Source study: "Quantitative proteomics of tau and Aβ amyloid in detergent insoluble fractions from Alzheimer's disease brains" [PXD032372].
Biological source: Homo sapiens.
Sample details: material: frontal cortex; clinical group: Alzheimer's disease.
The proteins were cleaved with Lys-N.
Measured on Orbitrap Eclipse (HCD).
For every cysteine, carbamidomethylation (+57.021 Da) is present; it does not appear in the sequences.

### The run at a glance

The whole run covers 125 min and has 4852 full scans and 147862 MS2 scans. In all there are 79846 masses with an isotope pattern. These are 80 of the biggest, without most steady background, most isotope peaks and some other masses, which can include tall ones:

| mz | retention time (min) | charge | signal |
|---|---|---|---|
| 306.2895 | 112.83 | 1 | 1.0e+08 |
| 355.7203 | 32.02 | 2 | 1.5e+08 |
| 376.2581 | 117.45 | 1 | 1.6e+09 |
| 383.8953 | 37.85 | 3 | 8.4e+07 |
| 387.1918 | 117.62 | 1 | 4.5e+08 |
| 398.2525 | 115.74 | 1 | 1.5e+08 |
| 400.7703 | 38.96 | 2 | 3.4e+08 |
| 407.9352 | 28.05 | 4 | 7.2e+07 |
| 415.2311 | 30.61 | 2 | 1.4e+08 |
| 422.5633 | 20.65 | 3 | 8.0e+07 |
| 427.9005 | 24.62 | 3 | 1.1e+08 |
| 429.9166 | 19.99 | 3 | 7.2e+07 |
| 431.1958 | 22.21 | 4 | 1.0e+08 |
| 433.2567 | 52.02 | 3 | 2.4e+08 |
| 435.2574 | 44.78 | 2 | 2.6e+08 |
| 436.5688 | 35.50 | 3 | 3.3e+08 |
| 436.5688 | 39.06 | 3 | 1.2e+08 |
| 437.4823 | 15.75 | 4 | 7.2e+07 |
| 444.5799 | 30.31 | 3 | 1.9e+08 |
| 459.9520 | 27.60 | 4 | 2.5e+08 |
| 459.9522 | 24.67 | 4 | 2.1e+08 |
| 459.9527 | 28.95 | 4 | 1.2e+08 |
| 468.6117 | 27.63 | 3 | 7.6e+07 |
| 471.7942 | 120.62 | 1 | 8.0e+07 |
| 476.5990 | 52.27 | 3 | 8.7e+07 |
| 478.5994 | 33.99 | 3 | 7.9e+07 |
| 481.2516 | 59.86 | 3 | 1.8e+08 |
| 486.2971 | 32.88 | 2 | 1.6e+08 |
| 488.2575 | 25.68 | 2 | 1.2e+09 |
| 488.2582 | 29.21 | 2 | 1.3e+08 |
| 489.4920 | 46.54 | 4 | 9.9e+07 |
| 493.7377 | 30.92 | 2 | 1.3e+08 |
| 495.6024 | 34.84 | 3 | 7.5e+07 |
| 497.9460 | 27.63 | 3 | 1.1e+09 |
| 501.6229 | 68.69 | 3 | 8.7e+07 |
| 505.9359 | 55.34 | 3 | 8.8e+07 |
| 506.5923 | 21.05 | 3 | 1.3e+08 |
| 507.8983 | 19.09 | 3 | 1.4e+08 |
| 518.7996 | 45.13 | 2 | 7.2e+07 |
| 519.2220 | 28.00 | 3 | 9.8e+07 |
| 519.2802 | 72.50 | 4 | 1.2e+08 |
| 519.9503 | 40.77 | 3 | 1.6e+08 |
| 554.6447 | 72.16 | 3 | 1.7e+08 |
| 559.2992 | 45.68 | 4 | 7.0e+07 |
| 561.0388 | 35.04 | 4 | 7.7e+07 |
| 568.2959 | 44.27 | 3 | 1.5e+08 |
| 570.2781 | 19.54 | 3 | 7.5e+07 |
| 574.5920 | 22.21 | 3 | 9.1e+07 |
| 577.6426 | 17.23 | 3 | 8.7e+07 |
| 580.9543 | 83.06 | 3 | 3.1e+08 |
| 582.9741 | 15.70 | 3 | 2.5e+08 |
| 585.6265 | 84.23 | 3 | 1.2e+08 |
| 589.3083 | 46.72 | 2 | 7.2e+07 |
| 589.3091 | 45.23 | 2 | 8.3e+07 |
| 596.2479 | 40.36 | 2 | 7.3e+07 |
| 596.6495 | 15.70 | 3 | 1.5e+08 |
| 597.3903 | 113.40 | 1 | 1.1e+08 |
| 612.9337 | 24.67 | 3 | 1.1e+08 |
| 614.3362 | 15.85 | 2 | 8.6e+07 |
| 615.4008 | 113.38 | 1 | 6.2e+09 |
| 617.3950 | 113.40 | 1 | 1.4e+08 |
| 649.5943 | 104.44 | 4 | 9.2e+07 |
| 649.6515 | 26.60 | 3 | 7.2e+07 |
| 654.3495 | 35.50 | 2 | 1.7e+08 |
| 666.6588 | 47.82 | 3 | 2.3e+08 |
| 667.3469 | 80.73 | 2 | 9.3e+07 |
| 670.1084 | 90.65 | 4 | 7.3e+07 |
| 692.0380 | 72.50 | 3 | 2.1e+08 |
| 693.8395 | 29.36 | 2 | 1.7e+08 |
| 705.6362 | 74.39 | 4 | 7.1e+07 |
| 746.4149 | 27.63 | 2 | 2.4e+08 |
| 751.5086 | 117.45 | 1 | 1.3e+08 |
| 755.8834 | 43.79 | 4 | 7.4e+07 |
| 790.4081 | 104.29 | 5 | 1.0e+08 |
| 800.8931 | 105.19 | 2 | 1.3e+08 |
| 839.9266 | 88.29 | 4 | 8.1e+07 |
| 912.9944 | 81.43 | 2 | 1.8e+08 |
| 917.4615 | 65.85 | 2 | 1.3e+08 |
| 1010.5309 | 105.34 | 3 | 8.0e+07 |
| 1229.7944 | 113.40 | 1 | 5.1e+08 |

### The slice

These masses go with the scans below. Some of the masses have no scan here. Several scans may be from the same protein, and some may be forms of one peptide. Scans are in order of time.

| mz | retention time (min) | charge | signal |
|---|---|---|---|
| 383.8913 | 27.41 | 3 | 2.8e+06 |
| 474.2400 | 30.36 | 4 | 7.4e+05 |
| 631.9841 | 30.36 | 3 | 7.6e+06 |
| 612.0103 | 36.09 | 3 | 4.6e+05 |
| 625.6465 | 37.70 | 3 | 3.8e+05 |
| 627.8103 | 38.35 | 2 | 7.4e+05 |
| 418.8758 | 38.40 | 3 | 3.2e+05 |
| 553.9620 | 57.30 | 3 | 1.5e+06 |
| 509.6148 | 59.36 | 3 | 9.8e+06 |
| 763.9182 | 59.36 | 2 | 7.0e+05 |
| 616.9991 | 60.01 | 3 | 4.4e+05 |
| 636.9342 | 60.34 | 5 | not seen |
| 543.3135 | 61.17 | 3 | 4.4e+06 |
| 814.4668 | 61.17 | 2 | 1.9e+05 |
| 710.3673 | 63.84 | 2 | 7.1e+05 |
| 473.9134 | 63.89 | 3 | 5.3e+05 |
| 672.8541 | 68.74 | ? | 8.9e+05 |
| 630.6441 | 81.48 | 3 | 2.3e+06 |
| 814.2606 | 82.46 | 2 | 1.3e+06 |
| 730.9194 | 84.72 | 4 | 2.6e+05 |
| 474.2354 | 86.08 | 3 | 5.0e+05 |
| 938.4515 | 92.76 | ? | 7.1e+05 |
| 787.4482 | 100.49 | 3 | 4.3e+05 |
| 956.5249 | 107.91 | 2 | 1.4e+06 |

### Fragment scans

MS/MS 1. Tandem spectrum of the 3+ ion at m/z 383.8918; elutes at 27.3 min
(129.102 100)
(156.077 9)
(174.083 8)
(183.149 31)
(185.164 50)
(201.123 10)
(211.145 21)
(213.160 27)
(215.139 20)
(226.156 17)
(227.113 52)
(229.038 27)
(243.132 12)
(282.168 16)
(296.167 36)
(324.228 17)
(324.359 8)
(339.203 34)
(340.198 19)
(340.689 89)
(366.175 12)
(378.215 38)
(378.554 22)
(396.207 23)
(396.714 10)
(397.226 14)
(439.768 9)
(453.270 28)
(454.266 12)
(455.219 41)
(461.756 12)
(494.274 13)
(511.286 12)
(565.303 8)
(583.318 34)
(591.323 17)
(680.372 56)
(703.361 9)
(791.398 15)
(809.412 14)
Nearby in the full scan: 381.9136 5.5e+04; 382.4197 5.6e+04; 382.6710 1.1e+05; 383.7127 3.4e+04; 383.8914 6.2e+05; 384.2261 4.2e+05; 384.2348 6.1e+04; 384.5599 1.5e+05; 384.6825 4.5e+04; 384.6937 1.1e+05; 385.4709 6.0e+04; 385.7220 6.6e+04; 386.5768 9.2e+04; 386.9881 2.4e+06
Annotation:
mz,ion
227.113,y2 +HA
340.198,y3 +I
455.219,y4 +D
583.318,y5 +K
680.372,y6 +P
340.689,y6^2+
809.412,y7 +E
461.756,y8^2+ +I
511.286,y9^2+ +V
565.303,y5-18
791.398,y7-18
396.207,y7-18^2+
211.145,b2-17
324.228,b3-17
453.270,b4-17
397.226,b7-17^2+
378.215,prec-17^3+
185.164,int VI-28
213.160,int VI
215.139,int IE-28
226.156,int PK
243.132,int IE
366.175,int DIH
454.266,int PKDI
494.274,int KDIH
591.323,int PKDIH
Best candidate: KVIEPKDIHA
Estimated confidence: 99%
From: Methanethiol oxidase (SELENBP1, Q13228)

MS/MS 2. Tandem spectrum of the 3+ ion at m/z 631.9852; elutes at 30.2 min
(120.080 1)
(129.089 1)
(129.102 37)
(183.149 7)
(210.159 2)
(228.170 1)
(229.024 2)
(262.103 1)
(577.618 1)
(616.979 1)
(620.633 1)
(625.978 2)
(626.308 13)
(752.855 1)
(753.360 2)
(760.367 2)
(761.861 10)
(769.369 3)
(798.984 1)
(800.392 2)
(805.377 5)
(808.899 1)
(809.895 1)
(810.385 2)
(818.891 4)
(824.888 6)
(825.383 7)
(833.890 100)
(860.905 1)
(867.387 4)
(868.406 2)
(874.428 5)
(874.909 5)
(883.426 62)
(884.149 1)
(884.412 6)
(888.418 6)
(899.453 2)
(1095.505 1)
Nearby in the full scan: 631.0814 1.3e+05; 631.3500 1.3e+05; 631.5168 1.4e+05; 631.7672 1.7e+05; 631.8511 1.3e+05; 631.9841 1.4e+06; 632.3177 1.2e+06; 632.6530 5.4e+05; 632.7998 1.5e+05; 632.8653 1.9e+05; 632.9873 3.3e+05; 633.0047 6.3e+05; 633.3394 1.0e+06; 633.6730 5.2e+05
Annotation:
mz,ion
262.103,y2 +NE
867.387,y7
1095.505,y9 +ID
626.308,y10^2+ +R
761.861,y13^2+ +PSS
805.377,y14^2+ +S
833.890,y15^2+ +G
883.426,y16^2+ +V
228.170,b2 +KV
752.855,y13-18^2+
753.360,y13-17^2+
824.888,y15-18^2+
825.383,y15-17^2+
874.428,y16-18^2+
874.909,y16-17^2+
210.159,b2-18
625.978,prec-18^3+
120.080,imm. F
Best candidate: KVGSPSSRIDRTNFSNE
Estimated confidence: 99%
From: Acylphosphatase-2 (ACYP2, P14621)

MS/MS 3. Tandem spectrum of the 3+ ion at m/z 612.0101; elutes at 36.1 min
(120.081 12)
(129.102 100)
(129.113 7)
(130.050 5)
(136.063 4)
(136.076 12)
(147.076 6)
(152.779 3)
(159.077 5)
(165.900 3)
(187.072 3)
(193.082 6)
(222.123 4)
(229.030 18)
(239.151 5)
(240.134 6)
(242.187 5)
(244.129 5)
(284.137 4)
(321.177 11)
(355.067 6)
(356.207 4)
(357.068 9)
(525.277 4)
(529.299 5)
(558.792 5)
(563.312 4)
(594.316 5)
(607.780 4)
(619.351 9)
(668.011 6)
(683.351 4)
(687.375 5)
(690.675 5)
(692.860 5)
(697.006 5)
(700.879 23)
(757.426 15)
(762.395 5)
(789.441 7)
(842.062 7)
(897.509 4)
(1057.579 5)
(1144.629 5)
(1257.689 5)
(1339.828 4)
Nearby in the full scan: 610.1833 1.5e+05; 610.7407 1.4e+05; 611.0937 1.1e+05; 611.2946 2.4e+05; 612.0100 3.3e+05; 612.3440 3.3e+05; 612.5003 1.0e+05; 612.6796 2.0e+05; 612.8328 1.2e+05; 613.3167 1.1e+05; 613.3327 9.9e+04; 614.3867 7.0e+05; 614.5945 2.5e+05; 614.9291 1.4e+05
Annotation:
mz,ion
193.082,y2 +SS
321.177,y3 +K
789.441,y14^2+
619.351,b11^2+
700.879,b12^2+ +Y
757.426,b13^2+ +I
239.151,b2-18
240.134,b2-17
120.081,b2-18^2+
525.277,b5-17
129.113,imm. R
136.076,imm. Y
Best candidate: KQSPTLQRNALYIKSS
Estimated confidence: 90%
From: Ubiquitin carboxyl-terminal hydrolase 14 (USP14, P54578)

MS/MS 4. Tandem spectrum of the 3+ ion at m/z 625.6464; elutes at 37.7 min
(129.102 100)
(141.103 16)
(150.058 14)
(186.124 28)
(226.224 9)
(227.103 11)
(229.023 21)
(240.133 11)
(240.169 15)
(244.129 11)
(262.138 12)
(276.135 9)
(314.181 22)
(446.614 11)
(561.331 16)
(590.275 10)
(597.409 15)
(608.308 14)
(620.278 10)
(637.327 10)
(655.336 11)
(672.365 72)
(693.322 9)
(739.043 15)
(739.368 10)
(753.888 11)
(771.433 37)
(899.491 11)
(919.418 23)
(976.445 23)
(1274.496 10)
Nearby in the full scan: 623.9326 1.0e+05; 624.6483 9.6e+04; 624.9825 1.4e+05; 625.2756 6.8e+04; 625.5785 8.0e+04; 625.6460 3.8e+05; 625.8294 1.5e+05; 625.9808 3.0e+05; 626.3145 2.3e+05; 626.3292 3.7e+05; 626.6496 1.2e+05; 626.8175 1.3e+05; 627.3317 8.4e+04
Annotation:
mz,ion
150.058,y1 +M
693.322,y6
919.418,y8 +PE
976.445,y9 +G
186.124,b2 +KG
672.365,b7
771.433,b8 +V
899.491,b9 +Q
655.336,b7-17
227.103,int PE
244.129,int DK
Best candidate: KGTVTGQVQGPEDKVNSM
Estimated confidence: 90%
From: Acylphosphatase-2 (ACYP2, P14621)

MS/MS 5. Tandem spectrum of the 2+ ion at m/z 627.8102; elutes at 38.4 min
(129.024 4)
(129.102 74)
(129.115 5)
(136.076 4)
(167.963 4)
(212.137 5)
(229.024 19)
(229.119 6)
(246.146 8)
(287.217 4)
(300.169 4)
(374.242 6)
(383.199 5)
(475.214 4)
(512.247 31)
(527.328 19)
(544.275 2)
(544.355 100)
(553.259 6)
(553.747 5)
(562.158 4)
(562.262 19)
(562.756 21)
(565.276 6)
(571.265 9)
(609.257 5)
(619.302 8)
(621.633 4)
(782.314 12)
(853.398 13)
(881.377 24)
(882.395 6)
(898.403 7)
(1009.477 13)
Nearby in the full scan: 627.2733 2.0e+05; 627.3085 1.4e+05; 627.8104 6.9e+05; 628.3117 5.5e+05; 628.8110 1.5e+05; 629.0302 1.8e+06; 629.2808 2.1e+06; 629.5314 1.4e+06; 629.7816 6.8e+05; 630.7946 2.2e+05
Annotation:
mz,ion
246.146,y2 +NI
374.242,y3 +K
475.214,b5
782.314,b7 +FC
881.377,b8 +V
1009.477,b9 +K
562.262,b10^2+ +N
229.119,y2-17
553.259,b10-18^2+
553.747,b10-17^2+
619.302,prec-17^2+
Best candidate: KGSSDFCVKNI
Estimated confidence: 99%
From: Adenosylhomocysteinase 3 (AHCYL2, Q96HN2)

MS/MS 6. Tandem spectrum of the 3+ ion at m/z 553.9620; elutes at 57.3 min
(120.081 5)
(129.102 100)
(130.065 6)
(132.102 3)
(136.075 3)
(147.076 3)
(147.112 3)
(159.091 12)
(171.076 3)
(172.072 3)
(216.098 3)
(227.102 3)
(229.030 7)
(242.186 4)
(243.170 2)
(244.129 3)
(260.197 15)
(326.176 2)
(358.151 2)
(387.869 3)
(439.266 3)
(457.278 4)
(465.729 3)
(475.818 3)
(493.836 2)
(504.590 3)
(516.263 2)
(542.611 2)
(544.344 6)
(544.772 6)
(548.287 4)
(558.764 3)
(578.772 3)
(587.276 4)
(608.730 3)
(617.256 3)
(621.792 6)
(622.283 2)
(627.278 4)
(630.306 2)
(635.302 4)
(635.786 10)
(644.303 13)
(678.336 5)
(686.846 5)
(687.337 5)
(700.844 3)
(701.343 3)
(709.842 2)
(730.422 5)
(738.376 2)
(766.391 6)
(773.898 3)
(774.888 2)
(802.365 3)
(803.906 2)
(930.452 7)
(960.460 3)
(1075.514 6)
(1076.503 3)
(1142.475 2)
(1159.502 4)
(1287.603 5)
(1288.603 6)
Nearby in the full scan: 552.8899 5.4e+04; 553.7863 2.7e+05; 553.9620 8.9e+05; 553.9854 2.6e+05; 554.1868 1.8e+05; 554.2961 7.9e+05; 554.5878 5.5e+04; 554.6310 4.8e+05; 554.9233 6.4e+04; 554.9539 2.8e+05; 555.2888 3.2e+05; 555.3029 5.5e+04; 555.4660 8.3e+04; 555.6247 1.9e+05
Annotation:
mz,ion
132.102,y1 +I
260.197,y2 +K
544.344,y5 +GNI
730.422,y6 +W
1075.514,y9 +DDD
766.391,y14^2+
457.278,b5
930.452,b9
465.729,b9^2+
558.764,b10^2+ +W
587.276,b11^2+ +G
1287.603,b12 +N
644.303,b12^2+
700.844,b13^2+ +I
242.186,y2-18
243.170,y2-17
326.176,b4-18
439.266,b5-18
578.772,b11-17^2+
635.302,b12-18^2+
635.786,b12-17^2+
548.287,prec-17^3+
216.098,int GGT
358.151,int WGN
159.091,imm. W
701.343,b13^2+ 13C
1288.603,b12 13C
Best candidate: KGGTLKDDDWGNIKI
Estimated confidence: 99%
From: Ubiquitin carboxyl-terminal hydrolase 14 (USP14, P54578)

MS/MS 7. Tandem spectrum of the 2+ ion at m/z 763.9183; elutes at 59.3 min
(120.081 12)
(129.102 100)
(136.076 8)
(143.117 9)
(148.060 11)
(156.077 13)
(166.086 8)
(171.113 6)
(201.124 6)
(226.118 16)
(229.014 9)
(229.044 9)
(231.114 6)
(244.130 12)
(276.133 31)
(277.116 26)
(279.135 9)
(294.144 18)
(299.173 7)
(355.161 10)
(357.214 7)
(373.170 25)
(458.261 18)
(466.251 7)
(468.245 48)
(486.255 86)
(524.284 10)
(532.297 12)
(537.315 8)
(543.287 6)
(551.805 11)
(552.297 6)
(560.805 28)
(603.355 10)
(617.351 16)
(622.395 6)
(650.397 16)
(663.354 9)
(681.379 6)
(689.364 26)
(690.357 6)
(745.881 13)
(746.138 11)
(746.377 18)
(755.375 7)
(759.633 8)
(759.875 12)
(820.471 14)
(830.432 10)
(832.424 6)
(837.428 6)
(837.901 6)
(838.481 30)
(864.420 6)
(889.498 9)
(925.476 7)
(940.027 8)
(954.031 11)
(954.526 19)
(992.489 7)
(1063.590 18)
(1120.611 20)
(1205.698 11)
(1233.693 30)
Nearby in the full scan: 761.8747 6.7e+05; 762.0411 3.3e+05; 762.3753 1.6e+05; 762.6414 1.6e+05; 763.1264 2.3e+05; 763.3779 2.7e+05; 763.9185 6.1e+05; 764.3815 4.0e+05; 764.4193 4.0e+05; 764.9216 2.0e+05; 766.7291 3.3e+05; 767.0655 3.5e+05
Annotation:
mz,ion
166.086,y1 +F
294.144,y2 +Q
689.364,y6
537.315,b5
650.397,b6 +L
838.481,b8 +ST
1063.590,b10 +PQ
532.297,b10^2+
1120.611,b11 +G
560.805,b11^2+
1233.693,b12 +L
617.351,b12^2+
681.379,b13^2+ +Q
276.133,y2-18
277.116,y2-17
820.471,b8-18
551.805,b11-18^2+
552.297,b11-17^2+
1205.698,a12
299.173,int QGL
524.284,int PQGLQ
120.081,imm. F
Best candidate: KVATHLSTPQGLQF
Estimated confidence: 99%
From: Tenascin-R (TNR, Q92752)

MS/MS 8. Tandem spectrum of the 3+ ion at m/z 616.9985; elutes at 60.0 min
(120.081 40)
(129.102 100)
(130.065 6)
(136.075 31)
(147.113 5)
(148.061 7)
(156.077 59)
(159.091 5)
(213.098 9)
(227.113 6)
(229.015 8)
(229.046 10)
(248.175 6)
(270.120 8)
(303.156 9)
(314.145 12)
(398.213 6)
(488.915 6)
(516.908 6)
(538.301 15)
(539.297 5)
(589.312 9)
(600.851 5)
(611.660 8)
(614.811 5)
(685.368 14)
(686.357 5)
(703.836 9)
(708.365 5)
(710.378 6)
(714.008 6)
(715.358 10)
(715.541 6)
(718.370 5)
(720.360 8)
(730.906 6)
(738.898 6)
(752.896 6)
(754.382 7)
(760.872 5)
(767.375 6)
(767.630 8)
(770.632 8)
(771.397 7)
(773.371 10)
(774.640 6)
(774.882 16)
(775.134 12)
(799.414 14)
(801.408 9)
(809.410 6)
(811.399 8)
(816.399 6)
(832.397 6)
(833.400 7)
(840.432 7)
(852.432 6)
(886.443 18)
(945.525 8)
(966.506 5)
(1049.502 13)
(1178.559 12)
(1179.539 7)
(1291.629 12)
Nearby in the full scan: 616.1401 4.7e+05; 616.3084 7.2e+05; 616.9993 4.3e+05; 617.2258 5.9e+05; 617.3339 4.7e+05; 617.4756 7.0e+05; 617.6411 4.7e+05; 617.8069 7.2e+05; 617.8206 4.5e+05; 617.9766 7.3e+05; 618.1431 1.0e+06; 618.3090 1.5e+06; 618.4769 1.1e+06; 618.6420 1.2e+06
Annotation:
mz,ion
538.301,y4
685.368,y5 +F
799.414,y6 +N
886.443,y7 +S
1049.502,y8 +Y
1178.559,y9 +E
1291.629,y10 +L
710.378,y11^2+ +K
801.408,y13-18^2+
852.432,y14-17^2+
945.525,b8-18
120.081,imm. F
136.075,imm. Y
Best candidate: KTISKLEYSNFSIRY
Estimated confidence: 99%
From: Acylphosphatase-2 (ACYP2, P14621)

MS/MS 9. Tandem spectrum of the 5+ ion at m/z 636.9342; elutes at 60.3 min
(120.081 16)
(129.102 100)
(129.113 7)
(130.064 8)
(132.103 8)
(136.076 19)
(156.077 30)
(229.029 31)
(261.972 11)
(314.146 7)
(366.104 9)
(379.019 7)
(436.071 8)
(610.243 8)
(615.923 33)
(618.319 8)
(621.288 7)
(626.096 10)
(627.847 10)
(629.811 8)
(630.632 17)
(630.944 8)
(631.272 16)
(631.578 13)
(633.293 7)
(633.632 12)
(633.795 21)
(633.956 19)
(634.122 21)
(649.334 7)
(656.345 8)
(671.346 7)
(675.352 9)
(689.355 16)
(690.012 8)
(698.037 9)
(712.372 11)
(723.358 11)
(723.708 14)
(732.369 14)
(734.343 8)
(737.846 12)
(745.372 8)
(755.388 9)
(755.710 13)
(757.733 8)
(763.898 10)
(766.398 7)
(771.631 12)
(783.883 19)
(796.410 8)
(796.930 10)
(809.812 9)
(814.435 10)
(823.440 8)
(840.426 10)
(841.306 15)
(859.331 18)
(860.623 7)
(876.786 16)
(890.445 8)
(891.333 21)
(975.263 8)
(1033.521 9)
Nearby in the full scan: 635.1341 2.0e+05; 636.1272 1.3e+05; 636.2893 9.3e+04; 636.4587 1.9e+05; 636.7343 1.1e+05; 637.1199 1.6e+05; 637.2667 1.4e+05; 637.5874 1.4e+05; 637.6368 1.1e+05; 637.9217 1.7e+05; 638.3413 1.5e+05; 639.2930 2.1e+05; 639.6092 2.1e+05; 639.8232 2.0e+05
Annotation:
mz,ion
745.372,y7
755.388,y14^2+
783.883,y15^2+ +G
840.426,y16^2+ +I
1033.521,y20^2+
689.355,y20^3+
129.102,b2^2+ +KK
656.345,y6-18
627.847,b12-18^2+
120.081,imm. F
129.113,imm. R
Best candidate: KKTFPTVNPTTGEVIGHVAEGDRADVDRAV via the M+1 peak
Estimated confidence: 60%
Alternatives: QKMLQRREALFCIQYNVRAFMNVKH, 5%
From: Aldehyde dehydrogenase X, mitochondrial (ALDH1B1, P30837), if the peptide is right

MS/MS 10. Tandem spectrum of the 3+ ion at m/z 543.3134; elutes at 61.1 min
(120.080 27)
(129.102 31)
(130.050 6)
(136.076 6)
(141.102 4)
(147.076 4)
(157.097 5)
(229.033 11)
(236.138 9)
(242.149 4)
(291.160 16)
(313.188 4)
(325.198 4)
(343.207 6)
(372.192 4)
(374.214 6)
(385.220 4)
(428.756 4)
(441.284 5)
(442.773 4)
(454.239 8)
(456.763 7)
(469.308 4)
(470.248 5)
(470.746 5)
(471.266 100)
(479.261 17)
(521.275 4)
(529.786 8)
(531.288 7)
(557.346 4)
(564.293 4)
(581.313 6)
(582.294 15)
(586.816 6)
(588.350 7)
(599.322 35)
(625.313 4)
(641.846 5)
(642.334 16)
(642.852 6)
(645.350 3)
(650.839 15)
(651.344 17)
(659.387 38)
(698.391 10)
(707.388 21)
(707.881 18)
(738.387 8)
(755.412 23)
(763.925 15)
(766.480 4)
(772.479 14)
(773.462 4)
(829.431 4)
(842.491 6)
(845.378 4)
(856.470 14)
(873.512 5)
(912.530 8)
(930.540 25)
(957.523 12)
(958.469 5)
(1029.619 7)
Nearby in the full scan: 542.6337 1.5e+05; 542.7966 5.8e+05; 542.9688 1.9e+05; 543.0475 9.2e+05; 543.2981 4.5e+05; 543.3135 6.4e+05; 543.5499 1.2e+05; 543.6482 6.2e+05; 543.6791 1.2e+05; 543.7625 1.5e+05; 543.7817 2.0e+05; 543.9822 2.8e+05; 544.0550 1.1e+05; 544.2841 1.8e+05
Annotation:
mz,ion
147.076,y1 +Q
374.214,y3 +AR
471.266,y4 +P
236.138,y4^2+
599.322,y5 +Q
698.391,y6 +V
755.412,y7 +G
856.470,y8 +T
441.284,b4
588.350,b5 +F
659.387,b6 +A
772.479,b7 +L
873.512,b8 +T
930.540,b9 +G
1029.619,b10 +V
130.050,y1-17
454.239,y4-17
582.294,y5-17
738.387,y7-17
428.756,b8-17^2+
912.530,b9-18
456.763,b9-18^2+
129.102,int GV-28
157.097,int GV
242.149,int QL
313.188,int AQL
325.198,int PAR
120.080,imm. F
Best candidate: KAQLFALTGVQPARQ
Estimated confidence: 99%
From: Ubiquitin carboxyl-terminal hydrolase 14 (USP14, P54578)

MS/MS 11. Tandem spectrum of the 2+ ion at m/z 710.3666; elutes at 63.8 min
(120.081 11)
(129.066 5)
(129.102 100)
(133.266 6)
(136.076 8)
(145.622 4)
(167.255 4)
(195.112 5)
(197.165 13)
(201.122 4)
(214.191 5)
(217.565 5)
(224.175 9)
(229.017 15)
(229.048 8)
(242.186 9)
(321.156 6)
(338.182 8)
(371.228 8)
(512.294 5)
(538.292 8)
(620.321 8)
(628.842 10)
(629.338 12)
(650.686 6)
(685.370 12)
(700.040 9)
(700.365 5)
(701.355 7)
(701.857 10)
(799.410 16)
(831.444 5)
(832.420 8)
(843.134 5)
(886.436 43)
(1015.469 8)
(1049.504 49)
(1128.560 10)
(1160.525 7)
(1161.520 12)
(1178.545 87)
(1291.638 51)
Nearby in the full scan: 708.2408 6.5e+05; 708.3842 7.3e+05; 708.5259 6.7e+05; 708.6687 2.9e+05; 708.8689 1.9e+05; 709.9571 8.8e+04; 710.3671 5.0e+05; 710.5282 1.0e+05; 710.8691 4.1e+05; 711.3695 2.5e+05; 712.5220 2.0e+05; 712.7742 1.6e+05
Compared with scan 8, this peptide measures about 429.26 Da lighter. Shared peaks include that scan's y4, y5, y6, y7, y8, y9 and y10.
Annotation:
mz,ion
338.182,y2 +RY
538.292,y4 +SI
685.370,y5 +F
799.410,y6 +N
886.436,y7 +S
1049.504,y8 +Y
1178.545,y9 +E
1291.638,y10 +L
242.186,b2 +KL
371.228,b3 +E
321.156,y2-17
1160.525,y9-18
1161.520,y9-17
224.175,b2-18
214.191,a2
701.355,prec-18^2+
701.857,prec-17^2+
201.122,int SI
120.081,imm. F
136.076,imm. Y
Best candidate: KLEYSNFSIRY
Estimated confidence: 99%
From: Acylphosphatase-2 (ACYP2, P14621)

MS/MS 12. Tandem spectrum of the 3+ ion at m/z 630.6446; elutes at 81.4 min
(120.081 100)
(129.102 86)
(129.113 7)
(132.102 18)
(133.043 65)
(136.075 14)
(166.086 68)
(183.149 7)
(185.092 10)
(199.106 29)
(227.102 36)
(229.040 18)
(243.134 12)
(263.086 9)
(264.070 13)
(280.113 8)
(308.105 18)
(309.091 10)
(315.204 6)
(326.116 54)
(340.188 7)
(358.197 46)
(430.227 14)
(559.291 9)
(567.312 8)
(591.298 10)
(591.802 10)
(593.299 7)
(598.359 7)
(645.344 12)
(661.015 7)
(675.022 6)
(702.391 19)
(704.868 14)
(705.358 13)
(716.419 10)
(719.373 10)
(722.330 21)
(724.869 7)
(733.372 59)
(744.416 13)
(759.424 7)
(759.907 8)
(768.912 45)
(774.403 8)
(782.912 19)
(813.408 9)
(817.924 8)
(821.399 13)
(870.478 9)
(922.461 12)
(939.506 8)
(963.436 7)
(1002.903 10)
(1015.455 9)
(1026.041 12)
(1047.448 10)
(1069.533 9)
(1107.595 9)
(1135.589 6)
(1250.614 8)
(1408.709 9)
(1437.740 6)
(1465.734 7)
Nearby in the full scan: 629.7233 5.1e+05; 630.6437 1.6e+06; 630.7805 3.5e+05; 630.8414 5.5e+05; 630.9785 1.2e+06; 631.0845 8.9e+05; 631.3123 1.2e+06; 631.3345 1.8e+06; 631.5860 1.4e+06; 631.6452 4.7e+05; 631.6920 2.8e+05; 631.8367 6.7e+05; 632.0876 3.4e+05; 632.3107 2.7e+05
Annotation:
mz,ion
166.086,y1 +F
326.116,y2 +C
922.461,y8
1069.533,y9 +F
315.204,b3 +KSV
430.227,b4 +D
593.299,b5 +Y
722.330,b6 +E
821.399,b7 +V
591.298,b10^2+ +FGR
1408.709,b12 +VQ
704.868,b12^2+
1465.734,b13 +G
733.372,b13^2+
782.912,b14^2+ +V
308.105,y2-18
199.106,b2-17
724.869,b13-17^2+
774.403,b14-17^2+
1437.740,a13
120.081,imm. F
129.113,imm. R
133.043,imm. C(cam)
136.075,imm. Y
591.802,b10^2+ 13C
Best candidate: KSVDYEVFGRVQGVCF
Estimated confidence: 99%
From: Acylphosphatase-2 (ACYP2, P14621)

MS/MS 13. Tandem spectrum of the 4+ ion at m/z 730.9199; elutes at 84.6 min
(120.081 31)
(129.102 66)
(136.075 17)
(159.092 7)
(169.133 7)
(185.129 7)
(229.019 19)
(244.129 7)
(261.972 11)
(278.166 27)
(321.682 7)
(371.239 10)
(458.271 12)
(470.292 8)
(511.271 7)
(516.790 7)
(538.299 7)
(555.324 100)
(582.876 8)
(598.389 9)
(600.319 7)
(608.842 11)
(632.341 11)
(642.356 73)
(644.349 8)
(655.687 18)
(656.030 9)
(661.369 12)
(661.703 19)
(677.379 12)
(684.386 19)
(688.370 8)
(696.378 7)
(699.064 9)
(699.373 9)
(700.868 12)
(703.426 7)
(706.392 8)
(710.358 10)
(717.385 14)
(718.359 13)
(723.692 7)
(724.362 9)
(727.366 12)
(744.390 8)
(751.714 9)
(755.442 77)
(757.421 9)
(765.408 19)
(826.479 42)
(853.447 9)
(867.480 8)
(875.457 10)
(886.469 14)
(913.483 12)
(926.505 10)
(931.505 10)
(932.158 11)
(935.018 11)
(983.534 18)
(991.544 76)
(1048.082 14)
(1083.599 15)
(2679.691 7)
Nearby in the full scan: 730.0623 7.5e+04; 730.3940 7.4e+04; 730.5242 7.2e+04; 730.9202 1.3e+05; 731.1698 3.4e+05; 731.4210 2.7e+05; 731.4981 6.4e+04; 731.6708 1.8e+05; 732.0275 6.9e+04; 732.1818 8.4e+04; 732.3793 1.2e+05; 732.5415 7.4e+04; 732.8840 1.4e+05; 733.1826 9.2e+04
Annotation:
mz,ion
371.239,y3 +PVR
458.271,y4 +S
555.324,y5 +P
278.166,y5^2+
642.356,y6 +S
321.682,y6^2+
755.442,y7 +L
826.479,y8 +A
983.534,y19^2+
656.030,y19^3+
931.505,y27^3+
244.129,b2 +KD
470.292,b4 +IL
598.389,b5 +K
706.392,b13^2+
991.544,b19^2+
661.369,b19^3+
1048.082,b20^2+ +I
699.064,b20^3+
1083.599,b21^2+ +A
538.299,y5-17
185.129,int IA
661.703,b19^3+ 13C
Best candidate: KDILKNAATVDELKASIGNIALSPSPVR
Estimated confidence: 90%
From: SH3-containing GRB2-like protein 3-interacting protein 1 (SGIP1, Q9BQI5)

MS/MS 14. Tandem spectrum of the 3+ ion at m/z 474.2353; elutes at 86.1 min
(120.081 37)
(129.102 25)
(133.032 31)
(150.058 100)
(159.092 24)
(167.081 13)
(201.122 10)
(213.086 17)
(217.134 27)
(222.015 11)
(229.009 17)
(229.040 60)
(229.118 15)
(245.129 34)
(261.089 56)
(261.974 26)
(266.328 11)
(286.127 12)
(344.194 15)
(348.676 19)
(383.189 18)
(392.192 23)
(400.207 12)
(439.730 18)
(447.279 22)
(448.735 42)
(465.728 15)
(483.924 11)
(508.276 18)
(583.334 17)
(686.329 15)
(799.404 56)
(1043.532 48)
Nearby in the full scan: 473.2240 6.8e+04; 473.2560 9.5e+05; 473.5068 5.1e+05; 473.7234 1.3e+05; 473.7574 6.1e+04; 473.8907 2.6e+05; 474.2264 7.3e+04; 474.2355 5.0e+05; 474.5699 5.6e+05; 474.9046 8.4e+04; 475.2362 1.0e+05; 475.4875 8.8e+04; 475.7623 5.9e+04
Annotation:
mz,ion
150.058,y1 +M
686.329,b6
799.404,b7 +I
400.207,b7^2+
448.735,b8^2+ +P
1043.532,b9 +F
261.089,y2-18
439.730,b8-18^2+
201.122,int SI
217.134,int PF-28
229.118,int VE
245.129,int PF
344.194,int PFV
120.081,imm. F
Best candidate: KGHEFSIPFVEM
Estimated confidence: 90%
From: Tenascin-R (TNR, Q92752)

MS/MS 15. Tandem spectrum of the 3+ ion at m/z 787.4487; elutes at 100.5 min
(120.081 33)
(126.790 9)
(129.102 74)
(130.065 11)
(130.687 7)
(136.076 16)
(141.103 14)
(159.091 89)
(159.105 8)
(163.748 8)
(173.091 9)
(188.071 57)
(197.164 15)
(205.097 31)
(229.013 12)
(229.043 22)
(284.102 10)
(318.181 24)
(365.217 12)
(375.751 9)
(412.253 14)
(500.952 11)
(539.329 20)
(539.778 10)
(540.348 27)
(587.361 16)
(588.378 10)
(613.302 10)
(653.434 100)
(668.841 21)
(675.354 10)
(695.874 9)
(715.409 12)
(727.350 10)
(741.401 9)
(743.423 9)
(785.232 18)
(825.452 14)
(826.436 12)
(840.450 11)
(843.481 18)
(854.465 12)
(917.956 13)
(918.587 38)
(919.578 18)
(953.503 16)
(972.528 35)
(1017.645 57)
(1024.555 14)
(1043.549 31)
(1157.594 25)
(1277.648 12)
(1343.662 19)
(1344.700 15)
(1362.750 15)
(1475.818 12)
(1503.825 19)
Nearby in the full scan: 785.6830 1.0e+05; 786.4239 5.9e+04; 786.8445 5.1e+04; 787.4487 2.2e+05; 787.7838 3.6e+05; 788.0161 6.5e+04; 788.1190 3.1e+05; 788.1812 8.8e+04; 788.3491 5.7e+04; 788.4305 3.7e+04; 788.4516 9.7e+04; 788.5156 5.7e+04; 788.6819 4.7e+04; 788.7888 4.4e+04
Annotation:
mz,ion
205.097,y1 +W
318.181,y2 +L
587.361,y4 +RI
843.481,y6 +QQ
972.528,y7 +E
1043.549,y8 +A
1157.594,y9 +N
1343.662,y10 +W
854.465,y14^2+
540.348,b5
653.434,b6 +L
375.751,b7^2+ +P
918.587,b9 +PA
1017.645,b10 +V
365.217,int PPAV
412.253,int LQAV
159.091,imm. W
Best candidate: KLQAVLPPAVWNAEQQRILW
Estimated confidence: 99%
From: SH3-containing GRB2-like protein 3-interacting protein 1 (SGIP1, Q9BQI5)

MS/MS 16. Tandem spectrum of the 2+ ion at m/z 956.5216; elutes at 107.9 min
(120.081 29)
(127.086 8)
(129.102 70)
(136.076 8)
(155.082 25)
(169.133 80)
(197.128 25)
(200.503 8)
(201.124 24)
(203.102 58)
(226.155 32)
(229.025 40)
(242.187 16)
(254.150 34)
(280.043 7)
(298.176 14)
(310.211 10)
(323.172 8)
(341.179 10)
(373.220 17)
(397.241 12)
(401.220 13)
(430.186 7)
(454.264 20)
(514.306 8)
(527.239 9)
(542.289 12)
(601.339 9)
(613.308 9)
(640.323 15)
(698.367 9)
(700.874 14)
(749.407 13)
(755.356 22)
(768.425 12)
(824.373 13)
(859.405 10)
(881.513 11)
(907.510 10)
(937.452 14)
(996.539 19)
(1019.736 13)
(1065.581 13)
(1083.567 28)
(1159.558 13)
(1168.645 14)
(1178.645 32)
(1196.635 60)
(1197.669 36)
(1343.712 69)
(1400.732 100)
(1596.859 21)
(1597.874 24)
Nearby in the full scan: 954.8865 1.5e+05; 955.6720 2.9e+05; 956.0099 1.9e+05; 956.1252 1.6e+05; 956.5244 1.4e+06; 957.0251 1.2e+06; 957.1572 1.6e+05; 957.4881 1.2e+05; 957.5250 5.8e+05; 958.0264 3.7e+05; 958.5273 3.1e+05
Annotation:
mz,ion
203.102,y2 +SP
242.187,b2 +KL
768.425,b7
881.513,b8 +L
996.539,b9 +D
1083.567,b10 +S
542.289,b10^2+
1196.635,b11 +I
1343.712,b12 +F
1400.732,b13 +G
700.874,b13^2+
749.407,b14^2+ +P
1596.859,b15 +V
298.176,y3-18
397.241,y4-18
1178.645,b11-18
127.086,int GP-28
155.082,int GP
169.133,int PV-28
197.128,int PV
201.124,int SI
254.150,int GPV
310.211,int PVL
401.220,int FGPV
120.081,imm. F
1597.874,b15 13C
Best candidate: KLPSINDLDSIFGPVLSP
Estimated confidence: 99%
From: SH3-containing GRB2-like protein 3-interacting protein 1 (SGIP1, Q9BQI5)

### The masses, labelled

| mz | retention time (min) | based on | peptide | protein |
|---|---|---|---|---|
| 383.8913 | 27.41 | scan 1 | KVIEPKDIHA | SELENBP1 |
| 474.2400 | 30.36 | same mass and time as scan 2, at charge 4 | KVGSPSSRIDRTNFSNE | ACYP2 |
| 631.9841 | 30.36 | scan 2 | KVGSPSSRIDRTNFSNE | ACYP2 |
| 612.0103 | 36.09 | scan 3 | KQSPTLQRNALYIKSS | USP14 |
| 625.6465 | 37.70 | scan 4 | KGTVTGQVQGPEDKVNSM | ACYP2 |
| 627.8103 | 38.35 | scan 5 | KGSSDFCVKNI | AHCYL2 |
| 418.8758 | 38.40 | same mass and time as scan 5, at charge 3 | KGSSDFCVKNI | AHCYL2 |
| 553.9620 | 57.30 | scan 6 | KGGTLKDDDWGNIKI | USP14 |
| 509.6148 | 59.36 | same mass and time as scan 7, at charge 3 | KVATHLSTPQGLQF | TNR |
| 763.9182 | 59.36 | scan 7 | KVATHLSTPQGLQF | TNR |
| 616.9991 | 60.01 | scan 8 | KTISKLEYSNFSIRY | ACYP2 |
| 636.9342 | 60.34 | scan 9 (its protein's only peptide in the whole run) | KKTFPTVNPTTGEVIGHVAEGDRADVDRAV via the M+1 peak (uncertain) | ALDH1B1, if the peptide is right (rests on one peptide) |
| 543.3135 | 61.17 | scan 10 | KAQLFALTGVQPARQ | USP14 |
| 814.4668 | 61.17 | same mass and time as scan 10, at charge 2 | KAQLFALTGVQPARQ | USP14 |
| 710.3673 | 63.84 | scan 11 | KLEYSNFSIRY | ACYP2 |
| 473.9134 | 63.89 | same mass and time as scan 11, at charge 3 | KLEYSNFSIRY | ACYP2 |
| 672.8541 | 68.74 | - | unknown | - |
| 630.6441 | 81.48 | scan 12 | KSVDYEVFGRVQGVCF | ACYP2 |
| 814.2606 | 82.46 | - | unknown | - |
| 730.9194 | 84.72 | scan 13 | KDILKNAATVDELKASIGNIALSPSPVR | SGIP1 |
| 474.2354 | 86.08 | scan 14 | KGHEFSIPFVEM | TNR |
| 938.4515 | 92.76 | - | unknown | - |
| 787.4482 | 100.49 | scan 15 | KLQAVLPPAVWNAEQQRILW | SGIP1 |
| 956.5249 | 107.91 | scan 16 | KLPSINDLDSIFGPVLSP | SGIP1 |

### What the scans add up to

- Scans 2, 4, 8, 11 and 12: 5 peptides of Acylphosphatase-2 (ACYP2, P14621). These scans cover residues 8-23, 45-62 and 68-99 of its 99 residues.
- Scans 3, 6 and 10: 3 peptides of Ubiquitin carboxyl-terminal hydrolase 14 (USP14, P54578). These scans cover residues 30-44, 49-63 and 300-315 of its 494 residues.
- Scans 7 and 14: 2 peptides of Tenascin-R (TNR, Q92752). These scans cover residues 410-423 and 1327-1338 of its 1358 residues.
- Scans 13, 15 and 16: 3 peptides of SH3-containing GRB2-like protein 3-interacting protein 1 (SGIP1, Q9BQI5). These scans cover residues 127-154, 284-301 and 735-754 of its 828 residues.